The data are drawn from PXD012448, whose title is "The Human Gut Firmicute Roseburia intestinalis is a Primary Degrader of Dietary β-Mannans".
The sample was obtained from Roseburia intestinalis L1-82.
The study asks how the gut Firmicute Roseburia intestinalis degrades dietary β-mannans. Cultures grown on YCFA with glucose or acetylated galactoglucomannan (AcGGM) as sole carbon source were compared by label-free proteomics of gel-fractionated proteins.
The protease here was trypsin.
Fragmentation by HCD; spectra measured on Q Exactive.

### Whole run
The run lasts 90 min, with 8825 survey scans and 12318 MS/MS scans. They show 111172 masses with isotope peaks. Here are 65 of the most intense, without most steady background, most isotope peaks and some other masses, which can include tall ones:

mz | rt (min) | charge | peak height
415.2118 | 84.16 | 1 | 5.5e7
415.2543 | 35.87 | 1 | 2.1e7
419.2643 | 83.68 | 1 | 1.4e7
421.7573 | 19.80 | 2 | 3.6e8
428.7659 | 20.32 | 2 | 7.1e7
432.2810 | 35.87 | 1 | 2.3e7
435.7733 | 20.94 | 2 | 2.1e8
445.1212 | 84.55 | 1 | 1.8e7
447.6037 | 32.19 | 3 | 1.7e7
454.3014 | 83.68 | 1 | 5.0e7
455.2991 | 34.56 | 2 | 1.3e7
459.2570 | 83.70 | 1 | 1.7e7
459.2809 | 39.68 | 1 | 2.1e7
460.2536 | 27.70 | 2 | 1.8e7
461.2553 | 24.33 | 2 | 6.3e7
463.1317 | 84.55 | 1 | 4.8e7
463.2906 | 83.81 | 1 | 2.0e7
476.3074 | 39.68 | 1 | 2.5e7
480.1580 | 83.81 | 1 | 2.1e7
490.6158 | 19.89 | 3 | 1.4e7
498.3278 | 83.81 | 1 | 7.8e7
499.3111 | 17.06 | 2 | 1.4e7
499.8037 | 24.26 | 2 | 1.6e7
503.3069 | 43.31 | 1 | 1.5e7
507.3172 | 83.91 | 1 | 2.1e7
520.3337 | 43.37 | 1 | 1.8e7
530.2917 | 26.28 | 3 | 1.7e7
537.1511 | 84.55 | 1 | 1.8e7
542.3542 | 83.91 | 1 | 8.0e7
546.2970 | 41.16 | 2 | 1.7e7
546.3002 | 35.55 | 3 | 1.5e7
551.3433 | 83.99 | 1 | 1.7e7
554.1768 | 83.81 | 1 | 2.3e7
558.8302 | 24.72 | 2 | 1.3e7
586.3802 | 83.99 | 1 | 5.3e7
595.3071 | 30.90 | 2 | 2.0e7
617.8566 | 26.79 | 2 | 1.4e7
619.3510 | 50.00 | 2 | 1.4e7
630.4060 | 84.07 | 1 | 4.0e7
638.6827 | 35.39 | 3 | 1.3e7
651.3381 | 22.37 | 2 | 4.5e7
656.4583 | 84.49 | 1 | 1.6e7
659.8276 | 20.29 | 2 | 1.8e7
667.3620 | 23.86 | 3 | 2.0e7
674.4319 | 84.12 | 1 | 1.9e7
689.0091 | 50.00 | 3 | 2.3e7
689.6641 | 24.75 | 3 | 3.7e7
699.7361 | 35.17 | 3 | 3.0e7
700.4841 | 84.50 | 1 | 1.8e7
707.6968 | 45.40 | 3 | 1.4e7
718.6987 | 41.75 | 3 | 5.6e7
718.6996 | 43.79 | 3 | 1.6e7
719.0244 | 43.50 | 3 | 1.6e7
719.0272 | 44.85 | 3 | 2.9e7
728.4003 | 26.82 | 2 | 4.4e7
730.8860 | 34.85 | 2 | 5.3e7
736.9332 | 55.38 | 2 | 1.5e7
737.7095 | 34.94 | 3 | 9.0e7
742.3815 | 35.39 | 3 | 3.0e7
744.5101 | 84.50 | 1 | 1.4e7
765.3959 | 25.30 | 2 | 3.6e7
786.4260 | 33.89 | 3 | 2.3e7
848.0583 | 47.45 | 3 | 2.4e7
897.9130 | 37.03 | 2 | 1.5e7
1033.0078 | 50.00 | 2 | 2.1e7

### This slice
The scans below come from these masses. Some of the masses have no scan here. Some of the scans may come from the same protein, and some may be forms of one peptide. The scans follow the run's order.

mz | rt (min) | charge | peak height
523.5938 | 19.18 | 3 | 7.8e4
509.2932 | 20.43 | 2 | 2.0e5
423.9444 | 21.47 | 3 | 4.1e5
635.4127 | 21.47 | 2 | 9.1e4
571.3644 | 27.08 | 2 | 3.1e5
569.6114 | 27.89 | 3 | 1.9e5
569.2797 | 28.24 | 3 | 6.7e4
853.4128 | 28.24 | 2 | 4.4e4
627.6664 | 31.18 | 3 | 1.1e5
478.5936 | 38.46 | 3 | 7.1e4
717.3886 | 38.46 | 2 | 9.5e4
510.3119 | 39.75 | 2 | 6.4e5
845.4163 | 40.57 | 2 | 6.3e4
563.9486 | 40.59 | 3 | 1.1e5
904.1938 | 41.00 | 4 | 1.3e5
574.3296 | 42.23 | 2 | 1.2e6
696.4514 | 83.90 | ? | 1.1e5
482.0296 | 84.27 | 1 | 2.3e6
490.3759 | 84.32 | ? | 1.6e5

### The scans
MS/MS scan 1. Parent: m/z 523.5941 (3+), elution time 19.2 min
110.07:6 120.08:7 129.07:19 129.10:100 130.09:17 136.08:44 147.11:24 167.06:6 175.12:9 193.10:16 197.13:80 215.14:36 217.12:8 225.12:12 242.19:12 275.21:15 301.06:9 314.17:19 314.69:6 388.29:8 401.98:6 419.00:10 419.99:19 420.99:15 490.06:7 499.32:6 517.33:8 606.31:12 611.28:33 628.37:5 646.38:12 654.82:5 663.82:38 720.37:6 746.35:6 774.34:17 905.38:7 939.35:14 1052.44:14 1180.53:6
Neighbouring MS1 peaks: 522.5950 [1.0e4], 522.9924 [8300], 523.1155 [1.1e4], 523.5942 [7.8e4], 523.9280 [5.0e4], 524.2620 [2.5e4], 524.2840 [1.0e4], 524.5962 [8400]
Proposed sequence: EIDDRYMEELKK [0.99]
Source protein: Phosphoglucomutase (pgcA_1, C7G6G9)
Labelled peaks:
- y(1)-H2O+, 129.10
- imm. Y, 136.08
- y(10)++, 663.82
- a(2)+, 215.14
- b(5)-H2O+, 611.28
- y(1)+, 147.11
- b(6)-H2O+, 774.34
- y(1)-NH3+, 130.09
- y(2)+, 275.21
- b(8)+, 1052.44
- y(5)+, 646.38
- b(2)-H2O+, 225.12
- internal LK, 242.19
- y(9)++, 606.31
- y(3)+, 388.29
- y(4)+, 517.33
- b(7)-H2O+, 905.38
- y(5)-H2O++, 314.69
- y(4)-H2O+, 499.32
- y(5)-H2O+, 628.37
- y(10)-H2O++, 654.82

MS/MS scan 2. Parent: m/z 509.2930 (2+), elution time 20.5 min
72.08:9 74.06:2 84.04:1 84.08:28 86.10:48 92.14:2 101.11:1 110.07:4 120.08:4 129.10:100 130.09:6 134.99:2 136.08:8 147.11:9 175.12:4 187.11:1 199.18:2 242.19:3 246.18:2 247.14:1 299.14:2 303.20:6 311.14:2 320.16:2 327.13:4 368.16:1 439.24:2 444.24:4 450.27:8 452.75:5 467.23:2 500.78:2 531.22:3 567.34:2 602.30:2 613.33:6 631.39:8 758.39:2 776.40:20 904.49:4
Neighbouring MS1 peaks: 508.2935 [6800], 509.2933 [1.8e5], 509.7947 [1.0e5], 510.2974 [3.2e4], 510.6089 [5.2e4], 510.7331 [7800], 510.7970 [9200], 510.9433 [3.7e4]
Proposed sequence: IKYYFGVK [0.99]
Source protein: Phosphoglucomutase (pgcA_1, C7G6G9)
Labelled peaks:
- y(1)-H2O+, 129.10
- imm. L/I, 86.10
- imm. K-NH3, 84.08
- y(6)+, 776.40
- imm. V, 72.08
- y(1)+, 147.11
- y(4)+, 450.27
- imm. Y, 136.08
- y(1)-NH3+, 130.09
- y(5)+, 613.33
- y(3)+, 303.20
- y(7)++, 452.75
- imm. F, 120.08
- y(7)-NH3++, 444.24
- internal YY, 327.13
- y(7)+, 904.49
- b(2)+, 242.19
- internal YYFG, 531.22
- internal YY-CO, 299.14
- y(2)+, 246.18
- internal KYYF, 602.30
- precursor-NH3++, 500.78
- internal YFGV, 467.23
- internal YF, 311.14
- internal YFG, 368.16
- imm. K, 101.11

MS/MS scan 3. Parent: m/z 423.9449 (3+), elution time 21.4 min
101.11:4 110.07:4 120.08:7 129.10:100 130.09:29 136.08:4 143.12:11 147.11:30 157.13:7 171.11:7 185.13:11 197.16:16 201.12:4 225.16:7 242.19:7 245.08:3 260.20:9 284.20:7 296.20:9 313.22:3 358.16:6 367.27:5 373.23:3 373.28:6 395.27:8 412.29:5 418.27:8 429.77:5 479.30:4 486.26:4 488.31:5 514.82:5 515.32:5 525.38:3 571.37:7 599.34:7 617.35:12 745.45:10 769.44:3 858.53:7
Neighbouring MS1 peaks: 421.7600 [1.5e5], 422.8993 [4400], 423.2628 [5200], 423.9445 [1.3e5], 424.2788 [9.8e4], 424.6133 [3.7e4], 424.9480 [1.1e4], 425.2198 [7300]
Proposed sequence: KLAVLKEDLLK [0.99]
Source protein: Phosphoglucomutase (pgcA_1, C7G6G9)
Labelled peaks:
- y(1)-H2O+, 129.10
- y(1)+, 147.11
- y(1)-NH3+, 130.09
- y(5)+, 617.35
- internal LA, 185.13
- internal AV-CO, 143.12
- y(6)+, 745.45
- b(3)-NH3+, 296.20
- y(2)+, 260.20
- precursor-NH3+++, 418.27
- b(4)-NH3+, 395.27
- y(10)++, 571.37
- b(2)-NH3+, 225.16
- internal LA-CO, 157.13
- internal LAV, 284.20
- b(2)+, 242.19
- internal AV, 171.11
- y(7)+, 858.53
- y(5)-H2O+, 599.34
- y(3)+, 373.28
- internal EDL, 358.16
- y(9)++ 13C, 515.32
- b(4)+, 412.29
- y(9)++, 514.82
- y(7)++, 429.77
- y(4)+, 488.31
- internal LKED, 486.26
- a(1)+, 101.11
- y(8)++, 479.30
- internal ED, 245.08
- b(5)+, 525.38
- y(6)++, 373.23
- b(3)+, 313.22

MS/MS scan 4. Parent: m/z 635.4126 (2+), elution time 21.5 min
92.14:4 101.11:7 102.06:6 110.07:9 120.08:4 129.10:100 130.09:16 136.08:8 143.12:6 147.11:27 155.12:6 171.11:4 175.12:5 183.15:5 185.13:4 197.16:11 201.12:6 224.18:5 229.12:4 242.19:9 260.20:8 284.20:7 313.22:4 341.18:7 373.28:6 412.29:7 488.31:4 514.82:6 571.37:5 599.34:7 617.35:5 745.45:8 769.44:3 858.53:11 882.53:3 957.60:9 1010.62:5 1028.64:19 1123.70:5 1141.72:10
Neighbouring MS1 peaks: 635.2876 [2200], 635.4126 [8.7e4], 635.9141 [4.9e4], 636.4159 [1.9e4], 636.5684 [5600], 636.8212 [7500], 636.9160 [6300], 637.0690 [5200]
The same neutral mass as scan 3, in a different charge state and at about the same time. Recurring here: scan 3's y(2)+, y(3)+, y(4)+, y(5)+, y(6)+, y(7)+, y(9)++ and y(10)++.
Proposed sequence: KLAVLKEDLLK [0.99]
Source protein: Phosphoglucomutase (pgcA_1, C7G6G9)
Labelled peaks:
- y(1)-H2O+, 129.10
- y(1)+, 147.11
- y(9)+, 1028.64
- y(1)-NH3+, 130.09
- y(7)+, 858.53
- y(10)+, 1141.72
- b(2)+, 242.19
- y(8)+, 957.60
- y(6)+, 745.45
- y(2)+, 260.20
- a(1)+, 101.11
- y(5)-H2O+, 599.34
- internal LAV, 284.20
- b(4)+, 412.29
- internal AV-CO, 143.12
- y(3)+, 373.28
- imm. E, 102.06
- internal DL-CO, 201.12
- y(9)++, 514.82
- y(10)++, 571.37
- b(9)+, 1010.62
- b(2)-H2O+, 224.18
- y(5)+, 617.35
- b(10)+, 1123.70
- b(3)+, 313.22
- internal AV, 171.11
- internal LA, 185.13
- internal DL, 229.12
- y(4)+, 488.31

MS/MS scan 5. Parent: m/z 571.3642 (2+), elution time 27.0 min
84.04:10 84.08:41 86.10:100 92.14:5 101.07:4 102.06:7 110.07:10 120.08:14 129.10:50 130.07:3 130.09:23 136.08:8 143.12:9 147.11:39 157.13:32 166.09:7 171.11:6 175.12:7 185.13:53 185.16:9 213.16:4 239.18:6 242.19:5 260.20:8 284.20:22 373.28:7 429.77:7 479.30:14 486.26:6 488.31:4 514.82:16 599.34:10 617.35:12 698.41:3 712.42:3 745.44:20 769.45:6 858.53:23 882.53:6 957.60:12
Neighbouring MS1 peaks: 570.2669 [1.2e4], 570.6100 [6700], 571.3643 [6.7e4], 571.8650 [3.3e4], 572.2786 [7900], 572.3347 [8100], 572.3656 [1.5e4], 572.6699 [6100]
Relative to scan 4, the neutral mass is about 128.10 Da lighter. The peaks in common include scan 4's y(2)+, y(3)+, y(4)+, y(5)+, y(6)+, y(7)+, y(8)+ and y(9)++. Shifted by that mass: scan 4's b(3)+ to 185.13 (b(2)+ here), b(4)+ to 284.20 (b(3)+ here), b(9)+ to 882.53 (b(8)+ here).
Proposed sequence: LAVLKEDLLK [0.99]
Source protein: Phosphoglucomutase (pgcA_1, C7G6G9)
Labelled peaks:
- imm. L/I, 86.10
- b(2)+, 185.13
- y(1)-H2O+, 129.10
- imm. K-NH3, 84.08
- y(1)+, 147.11
- a(2)+, 157.13
- y(7)+, 858.53
- y(1)-NH3+, 130.09
- b(3)+, 284.20
- y(6)+, 745.44
- y(9)++, 514.82
- y(8)++, 479.30
- y(5)+, 617.35
- y(8)+, 957.60
- imm. E-H2O, 84.04
- y(5)-H2O+, 599.34
- internal AV-CO, 143.12
- internal VL-CO, 185.16
- y(2)+, 260.20
- y(3)+, 373.28
- y(7)++, 429.77
- imm. E, 102.06
- b(7)+, 769.45
- b(8)+, 882.53
- internal AV, 171.11
- internal LKED, 486.26
- y(2)-H2O+, 242.19
- internal VL, 213.16
- y(4)+, 488.31

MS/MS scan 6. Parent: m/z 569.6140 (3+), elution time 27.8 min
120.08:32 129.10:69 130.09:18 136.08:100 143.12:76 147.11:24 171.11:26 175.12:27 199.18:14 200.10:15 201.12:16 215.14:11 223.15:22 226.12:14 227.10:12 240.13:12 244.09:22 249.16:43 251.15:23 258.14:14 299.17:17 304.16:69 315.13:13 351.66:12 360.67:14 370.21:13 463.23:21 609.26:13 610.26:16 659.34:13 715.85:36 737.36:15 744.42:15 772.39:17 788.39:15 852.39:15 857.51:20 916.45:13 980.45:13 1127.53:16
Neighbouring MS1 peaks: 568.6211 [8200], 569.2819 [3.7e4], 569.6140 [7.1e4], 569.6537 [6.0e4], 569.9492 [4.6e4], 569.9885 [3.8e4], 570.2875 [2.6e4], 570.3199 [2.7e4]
Proposed sequence: GIDGAAQIQELM(ox)SNSR selected as M+1 [0.90]
Source protein: Phosphoglucomutase (pgcA_1, C7G6G9)
Labelled peaks:
- a(2)+, 143.12
- y(1)+, 175.12
- b(2)+, 171.11
- internal DGA, 244.09
- y(4)+, 463.23
- y(5)+, 610.26
- y(7)-CH4SO+, 788.39
- internal GAA, 200.10
- y(7)+, 852.39
- a(3)+, 258.14
- y(8)+, 980.45
- y(6)-CH4SO+, 659.34
- y(8)-CH4SO+, 916.45
- internal QIQ, 370.21
- internal DGAA, 315.13

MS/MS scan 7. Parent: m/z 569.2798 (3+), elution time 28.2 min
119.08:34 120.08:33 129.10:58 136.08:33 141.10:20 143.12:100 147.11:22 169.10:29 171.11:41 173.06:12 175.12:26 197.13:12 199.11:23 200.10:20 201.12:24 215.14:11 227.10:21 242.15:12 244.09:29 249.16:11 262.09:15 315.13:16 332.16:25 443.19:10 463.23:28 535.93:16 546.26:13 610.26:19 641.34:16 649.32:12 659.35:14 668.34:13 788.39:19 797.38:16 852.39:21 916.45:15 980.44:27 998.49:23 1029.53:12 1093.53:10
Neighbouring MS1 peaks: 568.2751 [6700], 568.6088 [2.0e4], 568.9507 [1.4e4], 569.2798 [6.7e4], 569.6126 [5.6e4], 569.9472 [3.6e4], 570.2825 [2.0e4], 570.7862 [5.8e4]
Proposed sequence: GIDGAAQIQELM(ox)SNSR [0.90]
Source protein: Phosphoglucomutase (pgcA_1, C7G6G9)
Labelled peaks:
- a(2)+, 143.12
- b(2)+, 171.11
- internal DGA, 244.09
- y(4)+, 463.23
- y(8)+, 980.44
- y(1)+, 175.12
- y(7)+, 852.39
- internal GAA, 200.10
- y(5)+, 610.26
- y(7)-CH4SO+, 788.39
- internal DGAA, 315.13
- y(8)-CH4SO+, 916.45
- y(6)-CH4SO+, 659.35
- y(5)-CH4SO+, 546.26
- y(9)-CH4SO+, 1029.53
- y(9)+, 1093.53

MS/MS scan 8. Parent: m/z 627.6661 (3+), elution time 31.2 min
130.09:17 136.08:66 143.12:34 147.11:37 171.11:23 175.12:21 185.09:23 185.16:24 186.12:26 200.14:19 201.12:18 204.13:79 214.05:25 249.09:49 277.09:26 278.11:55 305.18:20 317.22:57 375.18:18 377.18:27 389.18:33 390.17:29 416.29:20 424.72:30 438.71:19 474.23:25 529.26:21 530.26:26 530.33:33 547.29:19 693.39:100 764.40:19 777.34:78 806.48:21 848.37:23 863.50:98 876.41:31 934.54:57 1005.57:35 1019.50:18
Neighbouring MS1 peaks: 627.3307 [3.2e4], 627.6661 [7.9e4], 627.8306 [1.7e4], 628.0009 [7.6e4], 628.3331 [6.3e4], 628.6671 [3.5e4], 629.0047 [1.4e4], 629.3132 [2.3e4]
Proposed sequence: TM(ox)AKEEAVAAGLYNVIGK [0.99]
Source protein: Phosphoglucomutase (pgcA_1, C7G6G9)
Labelled peaks:
- y(6)+, 693.39
- y(8)+, 863.50
- y(2)+, 204.13
- b(7)+, 777.34
- imm. Y, 136.08
- y(9)+, 934.54
- y(3)+, 317.22
- internal YN, 278.11
- b(2)+, 249.09
- y(1)+, 147.11
- y(10)+, 1005.57
- internal AV-CO, 143.12
- b(7)++, 389.18
- y(5)+, 530.33
- b(8)+, 876.41
- internal YNV, 377.18
- y(2)-H2O+, 186.12
- b(9)++, 474.23
- b(2)-CH4SO+, 185.09
- internal AV, 171.11
- y(7)+, 806.48
- y(4)+, 416.29
- internal AK, 200.14
- b(8)++, 438.71
- y(1)-NH3+, 130.09

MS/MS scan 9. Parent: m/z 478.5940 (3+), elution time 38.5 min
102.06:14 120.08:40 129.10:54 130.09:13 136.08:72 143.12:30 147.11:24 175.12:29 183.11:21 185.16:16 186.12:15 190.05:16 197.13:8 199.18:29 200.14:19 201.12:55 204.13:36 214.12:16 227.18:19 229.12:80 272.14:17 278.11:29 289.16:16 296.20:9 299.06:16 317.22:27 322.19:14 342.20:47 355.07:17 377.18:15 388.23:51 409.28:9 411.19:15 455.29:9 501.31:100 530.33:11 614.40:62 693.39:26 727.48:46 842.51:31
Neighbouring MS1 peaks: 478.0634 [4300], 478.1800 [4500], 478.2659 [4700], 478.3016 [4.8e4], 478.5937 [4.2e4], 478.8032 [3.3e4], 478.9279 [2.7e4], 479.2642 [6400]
Relative to scan 8, this peptide measures about 447.22 Da lighter. Shared peaks include that scan's y(1)+, y(2)+, y(3)+, y(5)+ and y(6)+.
Proposed sequence: EEAVAAGLYNVIGK [0.90]
Source protein: Phosphoglucomutase (pgcA_1, C7G6G9)
Labelled peaks:
- imm. Y, 136.08
- y(1)-H2O+, 129.10
- y(2)+, 204.13
- y(3)+, 317.22
- y(6)+, 693.39
- y(1)+, 147.11
- y(2)-H2O+, 186.12
- internal YNV, 377.18
- b(4)-H2O+, 411.19
- a(1)+, 102.06
- y(1)-NH3+, 130.09
- y(5)+, 530.33
Further peaks fit a co-eluting peptide: LDLLLVNR [z=2] - y(1)+ 175.12, b(2)+ 229.12, y(2)+ 289.16, b(3)+ 342.20, y(3)+ 388.23, b(4)+ 455.29, y(4)+ 501.31, y(5)+ 614.40, y(6)+ 727.48, y(7)+ 842.51

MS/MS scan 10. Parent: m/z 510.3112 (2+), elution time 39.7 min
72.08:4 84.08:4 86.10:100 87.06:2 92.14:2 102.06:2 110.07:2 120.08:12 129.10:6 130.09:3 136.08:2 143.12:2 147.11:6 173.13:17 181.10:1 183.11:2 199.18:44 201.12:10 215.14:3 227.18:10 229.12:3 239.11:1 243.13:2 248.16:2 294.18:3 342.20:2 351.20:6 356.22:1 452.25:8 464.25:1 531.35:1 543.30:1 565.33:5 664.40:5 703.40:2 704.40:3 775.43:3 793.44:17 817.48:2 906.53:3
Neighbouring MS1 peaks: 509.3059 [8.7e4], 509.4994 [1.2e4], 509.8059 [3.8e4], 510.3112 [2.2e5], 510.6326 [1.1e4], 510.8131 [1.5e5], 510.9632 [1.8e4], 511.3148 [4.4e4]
Proposed sequence: LIEVLTGFK [0.99]
Source protein: Phosphoglucomutase (pgcA_1, C7G6G9)
Labelled peaks:
- imm. L/I, 86.10
- a(2)+, 199.18
- y(7)+, 793.44
- imm. F, 120.08
- internal EV-CO, 201.12
- b(2)+, 227.18
- y(4)+, 452.25
- y(1)-H2O+, 129.10
- y(3)+, 351.20
- y(1)+, 147.11
- y(6)+, 664.40
- y(5)+, 565.33
- imm. K-NH3, 84.08
- imm. V, 72.08
- internal EV, 229.12
- internal LT, 215.14
- y(2)+, 294.18
- y(7)-H2O+, 775.43
- y(8)+, 906.53
- y(1)-NH3+, 130.09
- internal IE, 243.13
- internal IEV, 342.20
- imm. E, 102.06
- b(3)+, 356.22

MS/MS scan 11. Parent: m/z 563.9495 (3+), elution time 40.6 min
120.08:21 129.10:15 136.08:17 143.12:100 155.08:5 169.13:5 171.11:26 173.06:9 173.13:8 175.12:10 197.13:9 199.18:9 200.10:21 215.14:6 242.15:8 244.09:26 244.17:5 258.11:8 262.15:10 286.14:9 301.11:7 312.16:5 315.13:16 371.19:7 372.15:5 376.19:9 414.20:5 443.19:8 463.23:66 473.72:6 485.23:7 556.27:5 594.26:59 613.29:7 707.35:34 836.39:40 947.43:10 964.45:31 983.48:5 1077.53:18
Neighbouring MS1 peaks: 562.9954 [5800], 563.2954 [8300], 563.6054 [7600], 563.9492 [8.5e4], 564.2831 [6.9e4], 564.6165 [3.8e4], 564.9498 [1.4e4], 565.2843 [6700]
Against scan 7, the neutral mass is about 15.99 Da lighter. Recurring here: scan 7's b(2)+, y(1)+ and y(4)+. Shifted by that mass: scan 7's y(5)+ to 594.26, y(7)+ to 836.39, y(8)+ to 964.45, y(9)+ to 1077.53.
Proposed sequence: GIDGAAQIQELMSNSR [0.99]
Source protein: Phosphoglucomutase (pgcA_1, C7G6G9)
Labelled peaks:
- a(2)+, 143.12
- y(4)+, 463.23
- y(5)+, 594.26
- y(7)+, 836.39
- y(6)+, 707.35
- y(8)+, 964.45
- b(2)+, 171.11
- internal DGA, 244.09
- internal AQ, 200.10
- y(9)+, 1077.53
- internal DGAA, 315.13
- y(1)+, 175.12
- y(2)+, 262.15
- y(8)-NH3+, 947.43
- internal DG, 173.06
- y(3)+, 376.19
- b(3)+, 286.14
- internal QI, 242.15
- internal QE, 258.11
- b(6)+, 485.23
- internal IQE, 371.19
- b(7)+, 613.29
- y(8)-H2O++, 473.72
- b(10)+, 983.48
- b(5)+, 414.20

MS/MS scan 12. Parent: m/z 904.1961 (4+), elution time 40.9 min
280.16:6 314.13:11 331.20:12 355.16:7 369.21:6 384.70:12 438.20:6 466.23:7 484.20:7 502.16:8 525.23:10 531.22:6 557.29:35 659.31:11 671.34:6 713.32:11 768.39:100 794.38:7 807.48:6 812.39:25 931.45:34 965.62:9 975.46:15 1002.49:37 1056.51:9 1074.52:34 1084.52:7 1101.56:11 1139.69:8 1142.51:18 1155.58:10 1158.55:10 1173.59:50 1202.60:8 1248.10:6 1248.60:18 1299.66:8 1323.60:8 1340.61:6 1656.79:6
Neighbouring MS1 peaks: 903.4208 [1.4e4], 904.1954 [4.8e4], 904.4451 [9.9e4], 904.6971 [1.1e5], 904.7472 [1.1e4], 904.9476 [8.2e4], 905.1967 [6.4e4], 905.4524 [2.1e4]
Proposed sequence: ELGFEHVYVVPEQEKPDGNFPTVAYPNPESPK [0.99]
Source protein: Phosphoglucomutase (pgcA_1, C7G6G9)
Labelled peaks:
- y(7)+, 768.39
- b(10)+, 1173.59
- y(9)+, 1002.49
- y(5)+, 557.29
- b(9)+, 1074.52
- y(8)+, 931.45
- b(7)+, 812.39
- b(22)-H2O++ 13C, 1248.60
- b(8)+, 975.46
- y(3)+, 331.20
- y(7)++, 384.70
- internal PES, 314.13
- y(10)+, 1101.56
- b(6)+, 713.32
- internal PNPES, 525.23
- b(10)-H2O+, 1155.58
- y(28)+++, 1056.51
- y(12)+, 1299.66
- y(11)+, 1202.60
- internal PEQ, 355.16
- b(7)-H2O+, 794.38
- b(19)++, 1084.52
- y(8)++, 466.23
- internal PEQE, 484.20
- b(22)-H2O++, 1248.10
- internal PTVA, 369.21
- y(6)+, 671.34
- internal PDGNF, 531.22
- internal PNPE, 438.20
- b(14)+, 1656.79

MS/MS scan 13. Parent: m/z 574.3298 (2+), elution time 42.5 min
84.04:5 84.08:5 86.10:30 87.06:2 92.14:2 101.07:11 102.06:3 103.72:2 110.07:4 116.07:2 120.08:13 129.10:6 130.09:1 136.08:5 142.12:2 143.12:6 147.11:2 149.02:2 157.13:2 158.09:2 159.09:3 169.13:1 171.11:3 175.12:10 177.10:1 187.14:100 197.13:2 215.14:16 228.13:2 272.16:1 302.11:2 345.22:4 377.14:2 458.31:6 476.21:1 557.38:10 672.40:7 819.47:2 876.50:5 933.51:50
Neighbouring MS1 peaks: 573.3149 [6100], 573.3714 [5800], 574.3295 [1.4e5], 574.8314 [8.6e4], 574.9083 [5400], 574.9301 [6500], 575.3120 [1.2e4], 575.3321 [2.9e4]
Proposed sequence: TLGGFDVLAVR [0.99]
Source protein: Phosphoglucomutase (pgcA_1, C7G6G9)
Labelled peaks:
- a(2)+, 187.14
- y(9)+, 933.51
- imm. L/I, 86.10
- b(2)+, 215.14
- imm. F, 120.08
- y(5)+, 557.38
- y(1)+, 175.12
- y(6)+, 672.40
- internal LG-CO, 143.12
- y(4)+, 458.31
- y(8)+, 876.50
- y(3)+, 345.22
- internal LG, 171.11
- internal GGFD, 377.14
- y(7)+, 819.47
- b(2)-H2O+, 197.13
- y(1)-NH3+, 158.09
- internal LGG, 228.13
- b(3)+, 272.16

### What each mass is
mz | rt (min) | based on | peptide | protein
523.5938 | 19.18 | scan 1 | EIDDRYMEELKK | Phosphoglucomutase (C7G6G9)
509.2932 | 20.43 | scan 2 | IKYYFGVK | Phosphoglucomutase (C7G6G9)
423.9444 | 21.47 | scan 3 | KLAVLKEDLLK | Phosphoglucomutase (C7G6G9)
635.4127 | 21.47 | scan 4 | KLAVLKEDLLK | Phosphoglucomutase (C7G6G9)
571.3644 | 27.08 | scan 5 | LAVLKEDLLK | Phosphoglucomutase (C7G6G9)
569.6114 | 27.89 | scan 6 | GIDGAAQIQELM(ox)SNSR selected as M+1 | Phosphoglucomutase (C7G6G9)
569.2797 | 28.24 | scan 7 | GIDGAAQIQELM(ox)SNSR | Phosphoglucomutase (C7G6G9)
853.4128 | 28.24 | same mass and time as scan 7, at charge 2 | GIDGAAQIQELM(ox)SNSR | Phosphoglucomutase (C7G6G9)
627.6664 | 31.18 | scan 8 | TM(ox)AKEEAVAAGLYNVIGK | Phosphoglucomutase (C7G6G9)
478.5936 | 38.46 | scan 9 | EEAVAAGLYNVIGK | Phosphoglucomutase (C7G6G9)
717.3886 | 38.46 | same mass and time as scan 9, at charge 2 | EEAVAAGLYNVIGK | Phosphoglucomutase (C7G6G9)
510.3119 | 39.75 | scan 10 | LIEVLTGFK | Phosphoglucomutase (C7G6G9)
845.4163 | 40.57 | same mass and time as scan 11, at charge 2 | GIDGAAQIQELMSNSR | Phosphoglucomutase (C7G6G9)
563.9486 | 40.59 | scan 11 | GIDGAAQIQELMSNSR | Phosphoglucomutase (C7G6G9)
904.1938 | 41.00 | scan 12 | ELGFEHVYVVPEQEKPDGNFPTVAYPNPESPK | Phosphoglucomutase (C7G6G9)
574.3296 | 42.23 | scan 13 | TLGGFDVLAVR | Phosphoglucomutase (C7G6G9)
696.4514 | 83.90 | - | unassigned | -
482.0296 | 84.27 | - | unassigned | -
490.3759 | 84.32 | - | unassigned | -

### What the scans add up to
- Scans 1, 2, 3, 4, 5, 6, 7, 8, 9, 10, 11, 12 and 13: 10 peptides of Phosphoglucomutase (pgcA_1, C7G6G9). These scans cover residues 187-216, 252-283, 375-383, 467-482, 488-498, 545-552 and 562-572 of its 572 residues.